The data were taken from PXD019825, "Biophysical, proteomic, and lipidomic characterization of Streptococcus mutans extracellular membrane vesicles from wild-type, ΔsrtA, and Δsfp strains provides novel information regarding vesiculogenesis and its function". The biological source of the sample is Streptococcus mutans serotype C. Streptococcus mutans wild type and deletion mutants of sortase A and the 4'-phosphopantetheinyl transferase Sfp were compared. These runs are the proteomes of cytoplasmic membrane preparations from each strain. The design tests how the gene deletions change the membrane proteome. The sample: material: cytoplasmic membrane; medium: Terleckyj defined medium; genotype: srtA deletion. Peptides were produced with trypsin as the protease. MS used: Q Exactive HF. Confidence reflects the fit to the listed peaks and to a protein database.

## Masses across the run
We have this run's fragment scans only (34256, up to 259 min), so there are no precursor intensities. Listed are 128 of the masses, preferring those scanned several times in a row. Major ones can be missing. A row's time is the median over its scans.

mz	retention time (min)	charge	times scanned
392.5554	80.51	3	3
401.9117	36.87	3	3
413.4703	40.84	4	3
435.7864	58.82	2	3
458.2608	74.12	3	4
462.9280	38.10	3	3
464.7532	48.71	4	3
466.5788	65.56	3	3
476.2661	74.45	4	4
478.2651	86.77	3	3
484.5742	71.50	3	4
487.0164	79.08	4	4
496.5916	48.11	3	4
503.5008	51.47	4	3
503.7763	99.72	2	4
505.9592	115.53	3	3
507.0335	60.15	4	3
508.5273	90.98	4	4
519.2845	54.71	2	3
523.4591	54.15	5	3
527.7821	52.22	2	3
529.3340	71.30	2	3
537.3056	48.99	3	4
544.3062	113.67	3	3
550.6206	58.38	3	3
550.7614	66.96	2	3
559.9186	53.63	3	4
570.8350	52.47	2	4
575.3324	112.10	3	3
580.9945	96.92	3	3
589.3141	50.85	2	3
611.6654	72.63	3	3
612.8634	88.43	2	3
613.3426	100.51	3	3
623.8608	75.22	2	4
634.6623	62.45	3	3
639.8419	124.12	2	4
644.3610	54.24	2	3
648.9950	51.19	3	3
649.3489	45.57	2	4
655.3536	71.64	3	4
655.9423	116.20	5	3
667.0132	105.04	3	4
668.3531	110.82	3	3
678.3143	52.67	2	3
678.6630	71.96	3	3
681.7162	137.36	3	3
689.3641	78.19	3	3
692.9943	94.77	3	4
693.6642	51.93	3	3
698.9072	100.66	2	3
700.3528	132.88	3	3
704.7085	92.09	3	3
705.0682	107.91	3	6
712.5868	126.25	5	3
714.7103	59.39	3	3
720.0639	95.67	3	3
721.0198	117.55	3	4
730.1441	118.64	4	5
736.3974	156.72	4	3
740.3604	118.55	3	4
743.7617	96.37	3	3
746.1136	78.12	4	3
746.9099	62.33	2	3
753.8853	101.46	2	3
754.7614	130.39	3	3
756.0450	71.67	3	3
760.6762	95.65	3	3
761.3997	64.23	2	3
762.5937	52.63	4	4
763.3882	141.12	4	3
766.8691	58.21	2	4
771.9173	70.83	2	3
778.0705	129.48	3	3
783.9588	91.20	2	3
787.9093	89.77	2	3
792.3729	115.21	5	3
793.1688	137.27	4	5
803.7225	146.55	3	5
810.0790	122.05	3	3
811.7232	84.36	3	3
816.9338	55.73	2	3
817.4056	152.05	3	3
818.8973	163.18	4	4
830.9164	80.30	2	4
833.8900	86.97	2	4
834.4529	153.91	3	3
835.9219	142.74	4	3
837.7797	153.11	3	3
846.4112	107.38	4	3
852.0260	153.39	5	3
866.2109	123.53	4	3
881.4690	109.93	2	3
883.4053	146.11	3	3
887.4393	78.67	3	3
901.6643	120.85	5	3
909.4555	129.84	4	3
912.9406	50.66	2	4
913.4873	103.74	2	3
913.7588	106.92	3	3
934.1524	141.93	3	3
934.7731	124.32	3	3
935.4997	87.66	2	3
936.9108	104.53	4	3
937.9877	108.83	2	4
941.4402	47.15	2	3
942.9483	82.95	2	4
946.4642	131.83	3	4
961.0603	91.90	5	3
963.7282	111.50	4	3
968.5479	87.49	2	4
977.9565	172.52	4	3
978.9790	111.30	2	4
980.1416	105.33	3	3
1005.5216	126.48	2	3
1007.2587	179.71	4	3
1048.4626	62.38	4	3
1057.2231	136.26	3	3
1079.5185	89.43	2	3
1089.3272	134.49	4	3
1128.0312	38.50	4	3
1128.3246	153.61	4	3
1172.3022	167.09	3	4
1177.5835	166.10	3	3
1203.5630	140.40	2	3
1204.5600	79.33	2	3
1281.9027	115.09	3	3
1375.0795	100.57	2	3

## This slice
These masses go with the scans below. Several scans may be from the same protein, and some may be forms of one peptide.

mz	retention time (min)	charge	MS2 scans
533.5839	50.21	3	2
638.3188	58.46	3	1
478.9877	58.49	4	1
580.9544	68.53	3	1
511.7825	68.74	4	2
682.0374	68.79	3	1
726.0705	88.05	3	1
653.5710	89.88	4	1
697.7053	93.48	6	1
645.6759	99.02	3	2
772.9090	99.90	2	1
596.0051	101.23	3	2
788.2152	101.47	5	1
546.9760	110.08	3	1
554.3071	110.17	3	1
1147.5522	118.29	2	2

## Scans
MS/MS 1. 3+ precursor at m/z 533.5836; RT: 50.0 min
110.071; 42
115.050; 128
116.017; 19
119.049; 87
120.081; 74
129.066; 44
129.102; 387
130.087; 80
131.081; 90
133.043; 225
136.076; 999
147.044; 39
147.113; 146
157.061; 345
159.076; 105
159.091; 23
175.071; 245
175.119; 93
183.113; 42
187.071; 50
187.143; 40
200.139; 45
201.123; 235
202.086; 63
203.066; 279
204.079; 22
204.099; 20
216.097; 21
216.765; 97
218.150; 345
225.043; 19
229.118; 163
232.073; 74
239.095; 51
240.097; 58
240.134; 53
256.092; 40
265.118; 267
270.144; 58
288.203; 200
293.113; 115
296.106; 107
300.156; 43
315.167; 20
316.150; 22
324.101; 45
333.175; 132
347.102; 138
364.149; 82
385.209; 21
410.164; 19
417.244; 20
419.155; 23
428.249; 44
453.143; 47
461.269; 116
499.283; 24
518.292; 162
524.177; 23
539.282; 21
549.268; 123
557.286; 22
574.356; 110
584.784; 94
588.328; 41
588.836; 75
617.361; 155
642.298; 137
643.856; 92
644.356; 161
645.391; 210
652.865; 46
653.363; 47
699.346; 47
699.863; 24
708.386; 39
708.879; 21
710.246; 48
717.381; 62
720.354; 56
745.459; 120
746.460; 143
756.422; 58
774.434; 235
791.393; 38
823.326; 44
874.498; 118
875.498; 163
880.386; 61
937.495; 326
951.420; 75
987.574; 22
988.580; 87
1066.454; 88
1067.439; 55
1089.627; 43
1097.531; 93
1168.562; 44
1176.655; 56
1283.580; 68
Sequence: SDIDAC(+57.02)YEALKDAK, 99%
From: 2-isopropylmalate synthase (leuA, A0AAX1K392)
Identified fragments: 147.113 y1 | 218.150 y2 | 333.175 y3 | 461.269 y4 | 574.356 y5 | 645.391 y6 | 774.434 y7 | 937.495 y8 | 1097.531 y9 | 549.268 y9(2+) | 1168.562 y10 | 584.784 y10(2+) | 1283.580 y11 | 642.298 y11(2+) | 203.066 b2 | 316.150 b3 | 129.102 y1-H2O | 130.087 y1-NH3 | 200.139 y2-H2O | 201.123 y2-NH3 | 315.167 y3-H2O | 756.422 y7-H2O | 175.071 a2 | 159.076 int. DA-CO | 187.071 int. DA | 204.079 int. AC(+57.02)-CO | 229.118 int. DI | 232.073 int. AC(+57.02) | 296.106 int. C(+57.02)Y-CO | 300.156 int. IDA | 324.101 int. C(+57.02)Y | 347.102 int. DAC(+57.02) | 364.149 int. YEA | 428.249 int. ALKD | 453.143 int. C(+57.02)YE | 524.177 int. AC(+57.02)YE | 133.043 Imm-C(cam) | 136.076 Imm-Y
Probably mixed in: YEQSTLEKVTELR/3 at m/z 532.61, with 175.119 y1 | 288.203 y2 | 293.113 b2 | 417.244 y3 | 518.292 y4 | 617.361 y5 | 745.459 y6 | 874.498 y7

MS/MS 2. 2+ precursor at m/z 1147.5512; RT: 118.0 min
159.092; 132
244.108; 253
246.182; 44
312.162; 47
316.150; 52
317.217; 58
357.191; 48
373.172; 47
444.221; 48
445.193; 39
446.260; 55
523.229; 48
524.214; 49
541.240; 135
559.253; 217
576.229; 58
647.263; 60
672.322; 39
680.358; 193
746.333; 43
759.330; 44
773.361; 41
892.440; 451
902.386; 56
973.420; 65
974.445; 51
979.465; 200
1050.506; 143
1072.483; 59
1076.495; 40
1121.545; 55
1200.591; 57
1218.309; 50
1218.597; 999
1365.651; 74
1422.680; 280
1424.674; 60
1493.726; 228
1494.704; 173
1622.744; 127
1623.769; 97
Sequence: WGISDIEAGFPAASPDSFEAVK, 99%
From: 2-isopropylmalate synthase (leuA, A0AAX1K392)
Identified fragments: 246.182 y2 | 317.217 y3 | 446.260 y4 | 680.358 y6 | 892.440 y8 | 979.465 y9 | 1050.506 y10 | 1121.545 y11 | 1218.597 y12 | 1365.651 y13 | 1422.680 y14 | 1493.726 y15 | 1622.744 y16 | 244.108 b2 | 357.191 b3 | 444.221 b4 | 559.253 b5 | 672.322 b6 | 1076.495 b10 | 1200.591 y12-H2O | 541.240 b5-H2O | 316.150 int. ISD | 373.172 int. GISD | 445.193 int. SDIE | 576.229 int. PDSFE | 647.263 int. PDSFEA | 159.092 Imm-W

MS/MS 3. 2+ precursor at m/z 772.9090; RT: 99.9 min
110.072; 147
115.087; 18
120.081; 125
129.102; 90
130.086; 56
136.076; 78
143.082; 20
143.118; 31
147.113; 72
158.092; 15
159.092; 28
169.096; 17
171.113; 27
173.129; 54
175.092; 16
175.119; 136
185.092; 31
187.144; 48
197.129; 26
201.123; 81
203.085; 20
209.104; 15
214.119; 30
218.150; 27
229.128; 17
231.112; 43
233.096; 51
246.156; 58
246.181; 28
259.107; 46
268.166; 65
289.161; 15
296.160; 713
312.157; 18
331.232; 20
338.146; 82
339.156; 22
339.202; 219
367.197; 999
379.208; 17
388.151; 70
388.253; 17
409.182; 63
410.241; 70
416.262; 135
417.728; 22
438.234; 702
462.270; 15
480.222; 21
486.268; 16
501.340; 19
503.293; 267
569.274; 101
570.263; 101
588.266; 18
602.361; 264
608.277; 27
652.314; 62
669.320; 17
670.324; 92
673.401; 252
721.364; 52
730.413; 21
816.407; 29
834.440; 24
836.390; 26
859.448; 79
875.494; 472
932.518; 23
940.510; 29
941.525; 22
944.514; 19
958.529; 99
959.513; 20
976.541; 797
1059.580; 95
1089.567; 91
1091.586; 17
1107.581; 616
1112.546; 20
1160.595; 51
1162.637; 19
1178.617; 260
Sequence: (-17.03)-QIAAAMTTTAVSGLAR, 99%
From: 2-isopropylmalate synthase (leuA, A0AAX1K392)
Identified fragments: 175.119 y1 | 246.156 y2 | 416.262 y4 | 503.293 y5 | 602.361 y6 | 673.401 y7 | 875.494 y9 | 976.541 y10 | 1107.581 y11 | 1178.617 y12 | 296.160 b3 | 367.197 b4 | 438.234 b5 | 569.274 b6 | 670.324 b7 | 158.092 y1-NH3 | 229.128 y2-NH3 | 486.268 y5-NH3 | 958.529 y10-H2O | 959.513 y10-NH3 | 1089.567 y11-H2O | 652.314 b7-H2O | 197.129 a2 | 268.166 a3 | 339.202 a4 | 410.241 a5 | 115.087 int. AA-CO | 143.082 int. AA | 143.118 int. AV-CO | 171.113 int. AV | 175.092 int. AM-CO | 203.085 int. AM | 214.119 int. AAA | 233.096 int. MT

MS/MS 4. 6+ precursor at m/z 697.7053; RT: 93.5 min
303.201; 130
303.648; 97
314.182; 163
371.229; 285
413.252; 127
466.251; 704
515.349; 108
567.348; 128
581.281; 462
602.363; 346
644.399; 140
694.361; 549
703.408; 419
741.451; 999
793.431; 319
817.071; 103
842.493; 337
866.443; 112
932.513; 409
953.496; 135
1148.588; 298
Sequence: NKAVVGGNAFSHESGIHQDGFLKNPLTYEIITPELVGVK isolated at M+2, 55%
From: 2-isopropylmalate synthase (leuA, A0AAX1K392), if the peptide is right
Identified fragments: 303.201 y3 | 515.349 y5 | 644.399 y6 | 741.451 y7 | 371.229 y7(2+) | 842.493 y8 | 314.182 b3 | 413.252 b4 | 793.431 b9-H2O | 694.361 p-H2O(6+)

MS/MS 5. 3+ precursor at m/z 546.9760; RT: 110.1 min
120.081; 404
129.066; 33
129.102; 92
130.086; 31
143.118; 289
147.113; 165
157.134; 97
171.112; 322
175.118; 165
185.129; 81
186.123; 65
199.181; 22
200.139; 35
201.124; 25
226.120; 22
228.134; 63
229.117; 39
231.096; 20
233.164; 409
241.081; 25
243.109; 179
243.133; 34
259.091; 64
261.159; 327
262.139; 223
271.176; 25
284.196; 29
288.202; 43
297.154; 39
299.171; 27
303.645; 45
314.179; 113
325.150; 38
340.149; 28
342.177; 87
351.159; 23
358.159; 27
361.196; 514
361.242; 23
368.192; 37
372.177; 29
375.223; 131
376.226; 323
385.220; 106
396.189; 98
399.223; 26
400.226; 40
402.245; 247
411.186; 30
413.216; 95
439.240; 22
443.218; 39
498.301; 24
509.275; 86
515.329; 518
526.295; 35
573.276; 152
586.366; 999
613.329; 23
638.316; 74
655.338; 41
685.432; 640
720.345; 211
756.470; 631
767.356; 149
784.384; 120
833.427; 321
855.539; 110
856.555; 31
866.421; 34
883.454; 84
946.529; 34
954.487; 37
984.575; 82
Sequence: AGNVALEEVAVALNIR, 99%
From: 2-isopropylmalate synthase (leuA, A0AAX1K392)
Identified fragments: 175.118 y1 | 288.202 y2 | 402.245 y3 | 515.329 y4 | 586.366 y5 | 685.432 y6 | 756.470 y7 | 855.539 y8 | 984.575 y9 | 129.066 b2 | 243.109 b3 | 342.177 b4 | 413.216 b5 | 526.295 b6 | 655.338 b7 | 784.384 b8 | 883.454 b9 | 954.487 b10 | 271.176 y2-NH3 | 385.220 y3-NH3 | 498.301 y4-NH3 | 325.150 b4-NH3 | 396.189 b5-NH3 | 509.275 b6-NH3 | 638.316 b7-NH3 | 767.356 b8-NH3 | 866.421 b9-NH3 | 314.179 a4 | 143.118 int. VA-CO | 157.134 int. AL-CO | 171.112 int. VA | 185.129 int. AL | 200.139 int. LN-CO | 201.124 int. EV-CO | 228.134 int. LN | 229.117 int. EV | 231.096 int. EE-CO | 241.081 int. EE-H2O | 243.133 int. LE | 259.091 int. EE | 284.196 int. VAL | 299.171 int. ALN | 340.149 int. EEV-H2O | 358.159 int. EEV | 372.177 int. LEE | 399.223 int. EVAV

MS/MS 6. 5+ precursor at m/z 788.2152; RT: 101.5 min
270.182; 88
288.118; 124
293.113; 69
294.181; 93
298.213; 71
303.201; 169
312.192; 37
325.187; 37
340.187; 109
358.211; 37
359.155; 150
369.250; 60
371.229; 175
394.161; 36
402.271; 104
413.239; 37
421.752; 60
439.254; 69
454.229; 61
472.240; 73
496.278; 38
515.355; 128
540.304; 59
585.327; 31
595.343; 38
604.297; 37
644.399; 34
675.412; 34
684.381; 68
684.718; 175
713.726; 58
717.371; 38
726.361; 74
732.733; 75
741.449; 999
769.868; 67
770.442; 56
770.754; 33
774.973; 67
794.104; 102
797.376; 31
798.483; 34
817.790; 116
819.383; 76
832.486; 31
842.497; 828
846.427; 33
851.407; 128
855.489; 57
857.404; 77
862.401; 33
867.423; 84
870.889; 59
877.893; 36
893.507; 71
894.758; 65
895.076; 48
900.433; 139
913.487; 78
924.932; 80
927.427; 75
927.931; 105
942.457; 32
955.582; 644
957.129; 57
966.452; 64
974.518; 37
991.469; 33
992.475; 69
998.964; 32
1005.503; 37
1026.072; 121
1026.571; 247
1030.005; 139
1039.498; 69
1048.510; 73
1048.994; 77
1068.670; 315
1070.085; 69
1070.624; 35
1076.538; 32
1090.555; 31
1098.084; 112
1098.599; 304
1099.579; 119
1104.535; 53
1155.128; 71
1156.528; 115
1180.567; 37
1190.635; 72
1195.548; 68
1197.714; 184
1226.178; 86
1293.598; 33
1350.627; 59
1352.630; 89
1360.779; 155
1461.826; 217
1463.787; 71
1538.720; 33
Sequence: AVVGGNAFSHESGIHQDGFLKNPLTYEIITPELVGVK, 90%
From: 2-isopropylmalate synthase (leuA, A0AAX1K392)
Identified fragments: 303.201 y3 | 402.271 y4 | 515.355 y5 | 644.399 y6 | 741.449 y7 | 371.229 y7(2+) | 842.497 y8 | 421.752 y8(2+) | 955.582 y9 | 1068.670 y10 | 1197.714 y11 | 1360.779 y12 | 1461.826 y13 | 893.507 y16(2+) | 270.182 b3 | 1156.528 b12 | 1076.538 b21(2+) | 957.129 b27(3+) | 413.239 y8-NH3(2+) | 1195.548 b13-H2O | 293.113 int. YE | 294.181 int. PLT-H2O | 312.192 int. PLT | 325.187 int. NPL | 340.187 int. PEL | 369.250 int. LVGV | 394.161 int. TYE | 439.254 int. PELV | 496.278 int. PELVG | 595.343 int. PELVGV | 604.297 int. PLTYE

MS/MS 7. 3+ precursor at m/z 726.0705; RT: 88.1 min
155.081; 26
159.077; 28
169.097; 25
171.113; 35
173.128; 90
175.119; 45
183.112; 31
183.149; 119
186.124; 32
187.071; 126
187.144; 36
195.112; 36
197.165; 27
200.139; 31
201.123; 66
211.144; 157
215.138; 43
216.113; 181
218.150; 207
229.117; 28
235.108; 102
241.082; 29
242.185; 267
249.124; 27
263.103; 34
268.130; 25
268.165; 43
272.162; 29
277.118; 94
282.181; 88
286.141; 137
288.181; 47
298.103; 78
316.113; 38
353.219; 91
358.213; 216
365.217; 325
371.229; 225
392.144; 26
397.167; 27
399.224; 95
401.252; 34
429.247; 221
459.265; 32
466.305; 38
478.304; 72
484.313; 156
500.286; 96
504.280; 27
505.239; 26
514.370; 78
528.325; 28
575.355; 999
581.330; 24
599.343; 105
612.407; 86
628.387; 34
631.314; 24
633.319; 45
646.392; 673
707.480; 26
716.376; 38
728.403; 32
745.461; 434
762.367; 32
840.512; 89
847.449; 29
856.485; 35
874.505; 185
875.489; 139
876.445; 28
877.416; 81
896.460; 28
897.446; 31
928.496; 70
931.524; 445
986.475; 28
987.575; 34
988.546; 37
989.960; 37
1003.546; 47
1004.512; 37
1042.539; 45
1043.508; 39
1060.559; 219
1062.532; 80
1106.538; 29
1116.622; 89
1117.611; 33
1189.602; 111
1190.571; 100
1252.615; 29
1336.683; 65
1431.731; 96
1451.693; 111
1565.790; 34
Sequence: LKELKLDFEEGEVAPLFAK, 99%
From: 2-isopropylmalate synthase (leuA, A0AAX1K392)
Identified fragments: 218.150 y2 | 365.217 y3 | 183.112 y3(2+) | 478.304 y4 | 575.355 y5 | 288.181 y5(2+) | 646.392 y6 | 745.461 y7 | 874.505 y8 | 931.524 y9 | 1060.559 y10 | 1189.602 y11 | 1336.683 y12 | 1451.693 y13 | 242.185 b2 | 371.229 b3 | 484.313 b4 | 612.407 b5 | 840.512 b7 | 987.575 b8 | 1116.622 b9 | 1431.731 b12 | 716.376 b12(2+) | 200.139 y2-H2O | 201.123 y2-NH3 | 856.485 y8-H2O | 429.247 y8-NH3(2+) | 1042.539 y10-H2O | 353.219 b3-H2O | 466.305 b4-H2O | 707.480 b6-H2O | 159.077 int. EG-CO | 169.097 int. AP | 171.113 int. VA | 183.149 int. PL-CO | 187.071 int. EG | 211.144 int. PL | 229.117 int. LD | 235.108 int. DF-CO | 249.124 int. FE-CO | 263.103 int. DF | 268.130 int. GEV-H2O | 268.165 int. VAP | 277.118 int. FE | 282.181 int. APL | 286.141 int. GEV | 298.103 int. EEG-H2O | 316.113 int. EEG | 358.213 int. PLF | 392.144 int. DFE | 504.280 int. KLDF

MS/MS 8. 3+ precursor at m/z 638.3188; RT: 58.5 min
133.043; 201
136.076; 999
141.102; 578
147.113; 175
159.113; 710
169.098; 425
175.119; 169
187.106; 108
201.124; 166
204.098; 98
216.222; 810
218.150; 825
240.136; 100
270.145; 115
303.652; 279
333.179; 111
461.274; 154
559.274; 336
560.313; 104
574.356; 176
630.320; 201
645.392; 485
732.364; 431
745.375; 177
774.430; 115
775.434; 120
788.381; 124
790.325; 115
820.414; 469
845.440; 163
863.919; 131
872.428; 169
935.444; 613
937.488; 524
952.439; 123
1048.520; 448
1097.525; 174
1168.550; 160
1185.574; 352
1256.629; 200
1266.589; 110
Against scan 1, this peptide measures about 314.21 Da heavier. The peaks in common include scan 1's y3, y4, y5, y6, y7, y8, y9 and y10.
Sequence: SVKSDIDAC(+57.02)YEALKDAK, 90%
From: 2-isopropylmalate synthase (leuA, A0AAX1K392)
Identified fragments: 147.113 y1 | 218.150 y2 | 333.179 y3 | 461.274 y4 | 574.356 y5 | 645.392 y6 | 774.430 y7 | 937.488 y8 | 1097.525 y9 | 1168.550 y10 | 863.919 y15(2+) | 187.106 b2 | 745.375 b7 | 201.124 y2-NH3 | 1266.589 y11-NH3 | 169.098 b2-H2O | 159.113 a2 | 133.043 Imm-C(cam) | 136.076 Imm-Y

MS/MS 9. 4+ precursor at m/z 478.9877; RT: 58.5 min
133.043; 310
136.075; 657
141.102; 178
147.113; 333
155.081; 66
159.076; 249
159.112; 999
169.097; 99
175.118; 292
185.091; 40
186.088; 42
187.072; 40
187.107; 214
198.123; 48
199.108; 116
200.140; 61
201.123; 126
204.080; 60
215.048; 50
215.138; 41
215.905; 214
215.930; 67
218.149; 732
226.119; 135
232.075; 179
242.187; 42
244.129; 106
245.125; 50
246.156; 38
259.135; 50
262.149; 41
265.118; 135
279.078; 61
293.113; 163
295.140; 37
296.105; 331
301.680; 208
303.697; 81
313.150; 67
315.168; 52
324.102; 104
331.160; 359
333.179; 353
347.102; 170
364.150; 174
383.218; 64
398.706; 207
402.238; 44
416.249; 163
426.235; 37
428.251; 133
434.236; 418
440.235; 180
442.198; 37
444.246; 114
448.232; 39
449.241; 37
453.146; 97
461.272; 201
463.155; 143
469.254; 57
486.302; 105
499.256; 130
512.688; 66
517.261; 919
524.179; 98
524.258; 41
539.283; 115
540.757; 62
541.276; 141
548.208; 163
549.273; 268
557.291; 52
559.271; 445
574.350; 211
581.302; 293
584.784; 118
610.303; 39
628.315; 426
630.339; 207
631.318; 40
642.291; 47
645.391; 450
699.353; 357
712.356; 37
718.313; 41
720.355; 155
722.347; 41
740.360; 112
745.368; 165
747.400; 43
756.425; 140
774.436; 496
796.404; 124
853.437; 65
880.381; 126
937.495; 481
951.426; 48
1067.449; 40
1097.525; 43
The same neutral mass as scan 8, at another charge and at about the same time. The peaks in common include scan 8's y2, y3, y4, y5, y6, y7, y8 and y9.
Sequence: SVKSDIDAC(+57.02)YEALKDAK, 99%
From: 2-isopropylmalate synthase (leuA, A0AAX1K392)
Identified fragments: 147.113 y1 | 218.149 y2 | 333.179 y3 | 461.272 y4 | 574.350 y5 | 645.391 y6 | 774.436 y7 | 937.495 y8 | 469.254 y8(2+) | 1097.525 y9 | 549.273 y9(2+) | 584.784 y10(2+) | 642.291 y11(2+) | 187.107 b2 | 402.238 b4 | 517.261 b5 | 259.135 b5(2+) | 630.339 b6 | 745.368 b7 | 200.140 y2-H2O | 201.123 y2-NH3 | 315.168 y3-H2O | 444.246 y4-NH3 | 756.425 y7-H2O | 540.757 y9-NH3(2+) | 169.097 b2-H2O | 499.256 b5-H2O | 718.313 b13-NH3(2+) | 159.112 a2 | 159.076 int. DA-CO | 187.072 int. DA | 204.080 int. AC(+57.02)-CO | 232.075 int. AC(+57.02) | 242.187 int. LK | 244.129 int. KD | 265.118 int. YE-CO | 293.113 int. YE | 296.105 int. C(+57.02)Y-CO | 313.150 int. KSD-H2O | 324.102 int. C(+57.02)Y | 331.160 int. KSD | 347.102 int. DAC(+57.02) | 364.150 int. YEA | 428.251 int. ALKD | 453.146 int. C(+57.02)YE | 524.179 int. AC(+57.02)YE | 133.043 Imm-C(cam) | 136.075 Imm-Y

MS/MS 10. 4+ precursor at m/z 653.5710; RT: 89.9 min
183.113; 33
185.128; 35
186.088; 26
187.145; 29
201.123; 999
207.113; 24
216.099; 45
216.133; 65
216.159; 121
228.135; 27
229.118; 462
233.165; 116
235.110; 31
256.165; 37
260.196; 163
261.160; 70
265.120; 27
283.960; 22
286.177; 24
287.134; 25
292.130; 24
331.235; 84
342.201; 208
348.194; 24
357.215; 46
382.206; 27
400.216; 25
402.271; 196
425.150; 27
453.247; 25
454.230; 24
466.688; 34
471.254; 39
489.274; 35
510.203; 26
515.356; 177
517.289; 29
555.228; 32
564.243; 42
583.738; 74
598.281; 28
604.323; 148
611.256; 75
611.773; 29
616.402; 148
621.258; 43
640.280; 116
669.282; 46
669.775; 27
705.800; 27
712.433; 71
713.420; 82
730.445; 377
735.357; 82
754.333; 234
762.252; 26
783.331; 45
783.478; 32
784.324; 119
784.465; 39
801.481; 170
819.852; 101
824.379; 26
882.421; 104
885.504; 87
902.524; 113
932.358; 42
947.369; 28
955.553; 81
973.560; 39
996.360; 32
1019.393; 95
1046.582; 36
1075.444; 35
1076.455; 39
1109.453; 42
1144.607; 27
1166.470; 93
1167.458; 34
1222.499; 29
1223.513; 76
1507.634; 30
Sequence: DIIFSPHC(+57.02)HDDLGMATANTLAAIK, 99%
From: 2-isopropylmalate synthase (leuA, A0AAX1K392)
Identified fragments: 260.196 y2 | 331.235 y3 | 402.271 y4 | 515.356 y5 | 616.402 y6 | 730.445 y7 | 801.481 y8 | 902.524 y9 | 973.560 y10 | 229.118 b2 | 342.201 b3 | 489.274 b4 | 611.773 b10(2+) | 669.282 b11(2+) | 754.333 b13(2+) | 819.852 b14(2+) | 712.433 y7-H2O | 713.420 y7-NH3 | 357.215 y7-NH3(2+) | 783.478 y8-H2O | 784.465 y8-NH3 | 885.504 y9-NH3 | 955.553 y10-H2O | 1144.607 y12-NH3 | 471.254 b4-H2O | 201.123 a2 | 185.128 int. LA | 186.088 int. AN | 216.099 int. NT | 233.165 int. IF-CO | 256.165 int. LAA | 261.160 int. IF | 286.177 int. TLA | 287.134 int. TAN | 348.194 int. IFS | 400.216 int. ANTL

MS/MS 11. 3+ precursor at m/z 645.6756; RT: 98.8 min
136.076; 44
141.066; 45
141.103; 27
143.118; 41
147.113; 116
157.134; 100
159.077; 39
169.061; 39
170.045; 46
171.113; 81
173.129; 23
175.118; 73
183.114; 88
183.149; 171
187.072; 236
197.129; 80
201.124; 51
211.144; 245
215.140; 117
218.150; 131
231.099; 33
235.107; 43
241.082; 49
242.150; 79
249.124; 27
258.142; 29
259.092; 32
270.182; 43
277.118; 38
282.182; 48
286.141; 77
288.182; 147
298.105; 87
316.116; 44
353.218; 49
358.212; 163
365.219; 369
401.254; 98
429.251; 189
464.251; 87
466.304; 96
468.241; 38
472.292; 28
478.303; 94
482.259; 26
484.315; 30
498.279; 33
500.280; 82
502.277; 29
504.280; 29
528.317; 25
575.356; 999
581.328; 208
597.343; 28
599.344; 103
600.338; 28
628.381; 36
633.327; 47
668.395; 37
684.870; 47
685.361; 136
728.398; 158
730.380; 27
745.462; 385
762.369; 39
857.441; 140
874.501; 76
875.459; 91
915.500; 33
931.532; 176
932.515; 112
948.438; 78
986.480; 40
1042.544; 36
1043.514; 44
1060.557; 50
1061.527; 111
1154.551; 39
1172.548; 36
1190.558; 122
Against scan 7, the neutral mass is about 241.18 Da lighter. Shared peaks include scan 7's y3(2+), y4, y5, y5(2+), y7, y8, y9 and y10. Moved by the same mass: that scan's b12 to 1190.558 (b10 here).
Sequence: ELKLDFEEGEVAPLFAK, 99%
From: 2-isopropylmalate synthase (leuA, A0AAX1K392)
Identified fragments: 147.113 y1 | 218.150 y2 | 365.219 y3 | 183.114 y3(2+) | 478.303 y4 | 575.356 y5 | 288.182 y5(2+) | 745.462 y7 | 874.501 y8 | 931.532 y9 | 1060.557 y10 | 484.315 b4 | 599.344 b5 | 875.459 b7 | 1061.527 b9 | 1190.558 b10 | 201.124 y2-NH3 | 1042.544 y10-H2O | 353.218 b3-H2O | 466.304 b4-H2O | 581.328 b5-H2O | 728.398 b6-H2O | 857.441 b7-H2O | 986.480 b8-H2O | 1043.514 b9-H2O | 1172.548 b10-H2O | 215.140 a2 | 143.118 int. VA-CO | 159.077 int. EG-CO | 169.061 int. EG-H2O | 171.113 int. VA | 183.149 int. PL-CO | 187.072 int. EG | 211.144 int. PL | 231.099 int. EE-CO | 241.082 int. EE-H2O | 249.124 int. FE-CO | 259.092 int. EE | 277.118 int. FE | 282.182 int. APL | 286.141 int. GEV | 298.105 int. EEG-H2O | 316.116 int. EEG | 358.212 int. PLF | 429.251 int. APLF | 504.280 int. KLDF

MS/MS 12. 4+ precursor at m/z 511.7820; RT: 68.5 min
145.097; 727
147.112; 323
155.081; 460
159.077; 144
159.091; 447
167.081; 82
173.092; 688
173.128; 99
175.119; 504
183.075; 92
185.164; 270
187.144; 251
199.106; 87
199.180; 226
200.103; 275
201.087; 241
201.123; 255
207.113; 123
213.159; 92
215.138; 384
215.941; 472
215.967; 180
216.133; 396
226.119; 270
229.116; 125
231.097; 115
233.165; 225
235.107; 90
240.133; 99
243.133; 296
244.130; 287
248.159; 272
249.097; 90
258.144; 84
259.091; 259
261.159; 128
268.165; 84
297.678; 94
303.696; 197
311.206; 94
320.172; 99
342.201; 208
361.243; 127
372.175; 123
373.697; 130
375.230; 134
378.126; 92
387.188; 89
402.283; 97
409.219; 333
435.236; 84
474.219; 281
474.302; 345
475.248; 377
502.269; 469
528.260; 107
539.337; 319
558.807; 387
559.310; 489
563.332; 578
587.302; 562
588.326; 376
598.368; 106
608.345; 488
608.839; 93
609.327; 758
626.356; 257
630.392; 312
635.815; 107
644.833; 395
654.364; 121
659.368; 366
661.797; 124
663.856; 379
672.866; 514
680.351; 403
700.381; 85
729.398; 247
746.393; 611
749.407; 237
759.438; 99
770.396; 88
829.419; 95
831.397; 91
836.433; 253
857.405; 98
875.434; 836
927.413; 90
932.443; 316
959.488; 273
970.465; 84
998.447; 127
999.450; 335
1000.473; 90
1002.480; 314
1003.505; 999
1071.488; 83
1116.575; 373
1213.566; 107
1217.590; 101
Sequence: SKEEILEVIKEHVTYAR, 99%
From: 2-isopropylmalate synthase (leuA, A0AAX1K392)
Identified fragments: 175.119 y1 | 409.219 y3 | 609.327 y5 | 746.393 y6 | 373.697 y6(2+) | 875.434 y7 | 502.269 y8(2+) | 558.807 y9(2+) | 608.345 y10(2+) | 672.866 y11(2+) | 729.398 y12(2+) | 216.133 b2 | 173.092 b3(2+) | 474.219 b4 | 587.302 b5 | 700.381 b6 | 829.419 b7 | 663.856 y11-H2O(2+) | 199.106 b2-NH3 | 559.310 a5 | 342.201 int. LEV | 372.175 int. EEI | 387.188 int. KEE

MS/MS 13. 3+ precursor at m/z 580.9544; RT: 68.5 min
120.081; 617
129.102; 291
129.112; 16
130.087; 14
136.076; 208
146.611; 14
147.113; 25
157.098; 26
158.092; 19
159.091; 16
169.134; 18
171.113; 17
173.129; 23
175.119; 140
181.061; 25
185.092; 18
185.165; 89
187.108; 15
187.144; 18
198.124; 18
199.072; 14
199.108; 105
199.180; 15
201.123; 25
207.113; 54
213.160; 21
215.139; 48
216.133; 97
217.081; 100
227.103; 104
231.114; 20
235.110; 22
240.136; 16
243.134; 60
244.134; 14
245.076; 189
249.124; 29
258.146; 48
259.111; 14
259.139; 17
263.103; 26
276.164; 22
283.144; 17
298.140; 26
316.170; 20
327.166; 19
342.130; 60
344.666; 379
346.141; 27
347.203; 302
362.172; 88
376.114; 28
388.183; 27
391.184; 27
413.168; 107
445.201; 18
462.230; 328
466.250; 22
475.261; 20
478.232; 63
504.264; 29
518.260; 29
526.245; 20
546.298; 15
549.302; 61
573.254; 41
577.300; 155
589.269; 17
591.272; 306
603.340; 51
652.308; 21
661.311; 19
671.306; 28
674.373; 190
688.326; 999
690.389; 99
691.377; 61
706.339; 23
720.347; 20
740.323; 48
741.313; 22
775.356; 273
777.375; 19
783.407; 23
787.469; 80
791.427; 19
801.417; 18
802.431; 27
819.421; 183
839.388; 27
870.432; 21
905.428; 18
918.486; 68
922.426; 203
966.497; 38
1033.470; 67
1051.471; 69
Sequence: SKFDVIEFSPEDATR, 99%
From: 2-isopropylmalate synthase (leuA, A0AAX1K392)
Identified fragments: 175.119 y1 | 276.164 y2 | 347.203 y3 | 462.230 y4 | 591.272 y5 | 688.326 y6 | 344.666 y6(2+) | 775.356 y7 | 388.183 y7(2+) | 922.426 y8 | 1051.471 y9 | 526.245 y9(2+) | 216.133 b2 | 478.232 b4 | 577.300 b5 | 690.389 b6 | 819.421 b7 | 966.497 b8 | 158.092 y1-NH3 | 259.139 y2-NH3 | 445.201 y4-NH3 | 573.254 y5-H2O | 671.306 y6-NH3 | 1033.470 y9-H2O | 198.124 b2-H2O | 199.108 b2-NH3 | 801.417 b7-H2O | 518.260 b9-H2O(2+) | 549.302 a5 | 791.427 a7 | 157.098 int. SP-CO | 185.092 int. SP | 185.165 int. VI-CO | 207.113 int. FS-CO | 213.160 int. VI | 215.139 int. IE-CO | 217.081 int. ED-CO | 227.103 int. PE | 235.110 int. FS | 243.134 int. IE | 245.076 int. ED | 263.103 int. FD | 342.130 int. PED | 362.172 int. FDV | 413.168 int. PEDA | 120.081 Imm-F | 129.112 Imm-R

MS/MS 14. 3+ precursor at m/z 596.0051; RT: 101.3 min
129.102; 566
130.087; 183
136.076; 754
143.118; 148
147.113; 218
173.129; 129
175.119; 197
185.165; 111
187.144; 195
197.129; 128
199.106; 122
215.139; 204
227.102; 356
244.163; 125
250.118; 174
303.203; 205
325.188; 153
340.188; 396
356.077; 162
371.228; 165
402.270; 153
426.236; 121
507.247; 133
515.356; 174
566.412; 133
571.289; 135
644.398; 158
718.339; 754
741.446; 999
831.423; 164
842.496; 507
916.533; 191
Compared with scan 6, this peptide measures about 2151.05 Da lighter. Recurring here: scan 6's y3, y4, y5, y6, y7, y7(2+) and y8.
Sequence: NPLTYEIITPELVGVK, 99%
From: 2-isopropylmalate synthase (leuA, A0AAX1K392)
Identified fragments: 147.113 y1 | 303.203 y3 | 402.270 y4 | 515.356 y5 | 644.398 y6 | 741.446 y7 | 371.228 y7(2+) | 842.496 y8 | 325.188 b3 | 426.236 b4 | 718.339 b6 | 831.423 b7 | 129.102 y1-H2O | 130.087 y1-NH3 | 571.289 b5-H2O | 187.144 int. LT-CO | 197.129 int. LT-H2O | 199.106 int. TP | 215.139 int. LT | 227.102 int. PE | 340.188 int. PEL | 507.247 int. LTYE | 136.076 Imm-Y

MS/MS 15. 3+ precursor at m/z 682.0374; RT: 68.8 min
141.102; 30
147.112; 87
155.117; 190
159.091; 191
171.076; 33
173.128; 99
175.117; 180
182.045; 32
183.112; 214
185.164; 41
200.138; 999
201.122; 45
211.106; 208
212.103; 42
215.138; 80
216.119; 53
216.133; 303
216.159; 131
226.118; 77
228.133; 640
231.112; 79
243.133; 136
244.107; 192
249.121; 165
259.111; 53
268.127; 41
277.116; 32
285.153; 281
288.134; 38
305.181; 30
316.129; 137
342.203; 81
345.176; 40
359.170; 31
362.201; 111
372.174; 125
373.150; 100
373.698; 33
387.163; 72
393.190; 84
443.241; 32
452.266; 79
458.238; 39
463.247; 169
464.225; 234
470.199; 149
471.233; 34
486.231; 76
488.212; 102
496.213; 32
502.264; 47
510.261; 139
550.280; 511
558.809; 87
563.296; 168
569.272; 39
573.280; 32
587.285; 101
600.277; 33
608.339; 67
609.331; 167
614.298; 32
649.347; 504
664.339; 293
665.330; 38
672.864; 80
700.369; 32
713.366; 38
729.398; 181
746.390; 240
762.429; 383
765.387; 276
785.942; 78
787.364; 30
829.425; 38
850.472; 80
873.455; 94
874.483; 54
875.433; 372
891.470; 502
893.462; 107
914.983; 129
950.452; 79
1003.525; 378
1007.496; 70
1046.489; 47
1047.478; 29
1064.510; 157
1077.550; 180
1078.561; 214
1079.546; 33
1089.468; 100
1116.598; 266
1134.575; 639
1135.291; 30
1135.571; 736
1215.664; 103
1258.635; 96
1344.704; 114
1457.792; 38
The same neutral mass as scan 12, in a different charge state and at about the same time. The peaks in common include scan 12's y6, y6(2+), y7, y8(2+), y9(2+), y10(2+), y11(2+) and y12(2+).
Sequence: SKEEILEVIKEHVTYAR, 99%
From: 2-isopropylmalate synthase (leuA, A0AAX1K392)
Identified fragments: 175.117 y1 | 510.261 y4 | 609.331 y5 | 746.390 y6 | 373.698 y6(2+) | 875.433 y7 | 1003.525 y8 | 502.264 y8(2+) | 1116.598 y9 | 558.809 y9(2+) | 1215.664 y10 | 608.339 y10(2+) | 1344.704 y11 | 672.864 y11(2+) | 1457.792 y12 | 729.398 y12(2+) | 785.942 y13(2+) | 850.472 y14(2+) | 914.983 y15(2+) | 216.133 b2 | 345.176 b3 | 700.369 b6 | 829.425 b7 | 664.339 y11-NH3(2+) | 285.153 b5-H2O(2+) | 891.470 b15-NH3(2+) | 372.174 int. EEI
Probably mixed in: NLGWEIVSTGGTK/2 at m/z 681.36, with 147.112 y1 | 228.133 b2 | 305.181 y3 | 362.201 y4 | 463.247 y5 | 471.233 b4 | 550.280 y6 | 600.277 b5 | 649.347 y7 | 762.429 y8 | 1077.550 y10 | 1134.575 y11

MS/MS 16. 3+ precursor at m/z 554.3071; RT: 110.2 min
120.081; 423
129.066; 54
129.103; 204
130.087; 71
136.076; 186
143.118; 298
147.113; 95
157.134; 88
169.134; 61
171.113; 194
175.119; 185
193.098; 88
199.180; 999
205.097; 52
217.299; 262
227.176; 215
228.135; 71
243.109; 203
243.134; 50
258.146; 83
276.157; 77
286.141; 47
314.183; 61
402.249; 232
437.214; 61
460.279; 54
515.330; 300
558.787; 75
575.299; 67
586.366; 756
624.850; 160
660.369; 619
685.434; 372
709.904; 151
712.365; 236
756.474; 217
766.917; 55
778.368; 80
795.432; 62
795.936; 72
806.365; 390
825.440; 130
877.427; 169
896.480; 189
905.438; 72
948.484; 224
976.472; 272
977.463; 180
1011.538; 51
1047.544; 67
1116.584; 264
Against scan 5, the neutral mass is about 21.99 Da heavier. Shared peaks include that scan's b2, b3, y1, y3, y4, y5, y6 and y7. Shifted by that mass: scan 5's b8 to 806.365, b9 to 905.438, b10 to 976.472.
Sequence: AGNVALEEVAVALNIR + a sodium ion in place of a proton (+21.982 Da) (site open), 90%
From: 2-isopropylmalate synthase (leuA, A0AAX1K392)
Identified fragments: 175.119 y1 | 402.249 y3 | 515.330 y4 | 586.366 y5 | 685.434 y6 | 756.474 y7 | 624.850 y11(2+) | 660.369 y12(2+) | 709.904 y13(2+) | 766.917 y14(2+) | 795.432 y15(2+) | 129.066 b2 | 243.109 b3 | 806.365 b8 | 905.438 b9 | 976.472 b10 | 778.368 a8 | 143.118 int. VA-CO | 171.113 int. VA | 228.135 int. LN | 795.936 y15(2+)+i

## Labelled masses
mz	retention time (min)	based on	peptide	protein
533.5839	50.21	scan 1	SDIDAC(+57.02)YEALKDAK	leuA
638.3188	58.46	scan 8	SVKSDIDAC(+57.02)YEALKDAK	leuA
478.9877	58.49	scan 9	SVKSDIDAC(+57.02)YEALKDAK	leuA
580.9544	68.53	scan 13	SKFDVIEFSPEDATR	leuA
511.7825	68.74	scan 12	SKEEILEVIKEHVTYAR	leuA
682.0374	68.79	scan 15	SKEEILEVIKEHVTYAR	leuA
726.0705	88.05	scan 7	LKELKLDFEEGEVAPLFAK	leuA
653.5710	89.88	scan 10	DIIFSPHC(+57.02)HDDLGMATANTLAAIK	leuA
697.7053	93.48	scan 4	NKAVVGGNAFSHESGIHQDGFLKNPLTYEIITPELVGVK isolated at M+2 (uncertain)	leuA, if the peptide is right
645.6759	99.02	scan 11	ELKLDFEEGEVAPLFAK	leuA
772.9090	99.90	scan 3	(-17.03)-QIAAAMTTTAVSGLAR	leuA
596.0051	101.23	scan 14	NPLTYEIITPELVGVK	leuA
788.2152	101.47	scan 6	AVVGGNAFSHESGIHQDGFLKNPLTYEIITPELVGVK	leuA
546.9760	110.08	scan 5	AGNVALEEVAVALNIR	leuA
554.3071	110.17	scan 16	AGNVALEEVAVALNIR with a sodium ion in place of a proton (+21.982 Da); the site is not settled	leuA
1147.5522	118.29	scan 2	WGISDIEAGFPAASPDSFEAVK	leuA

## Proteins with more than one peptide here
- Scans 1, 2, 3, 5, 6, 7, 8, 9, 10, 11, 12, 13, 14, 15 and 16: 12 peptides of 2-isopropylmalate synthase (leuA, A0AAX1K392). These scans cover residues 37-91, 113-144, 195-218, 235-250, 285-321 and 340-358 of its 521 residues. Scan 4 may belong here too.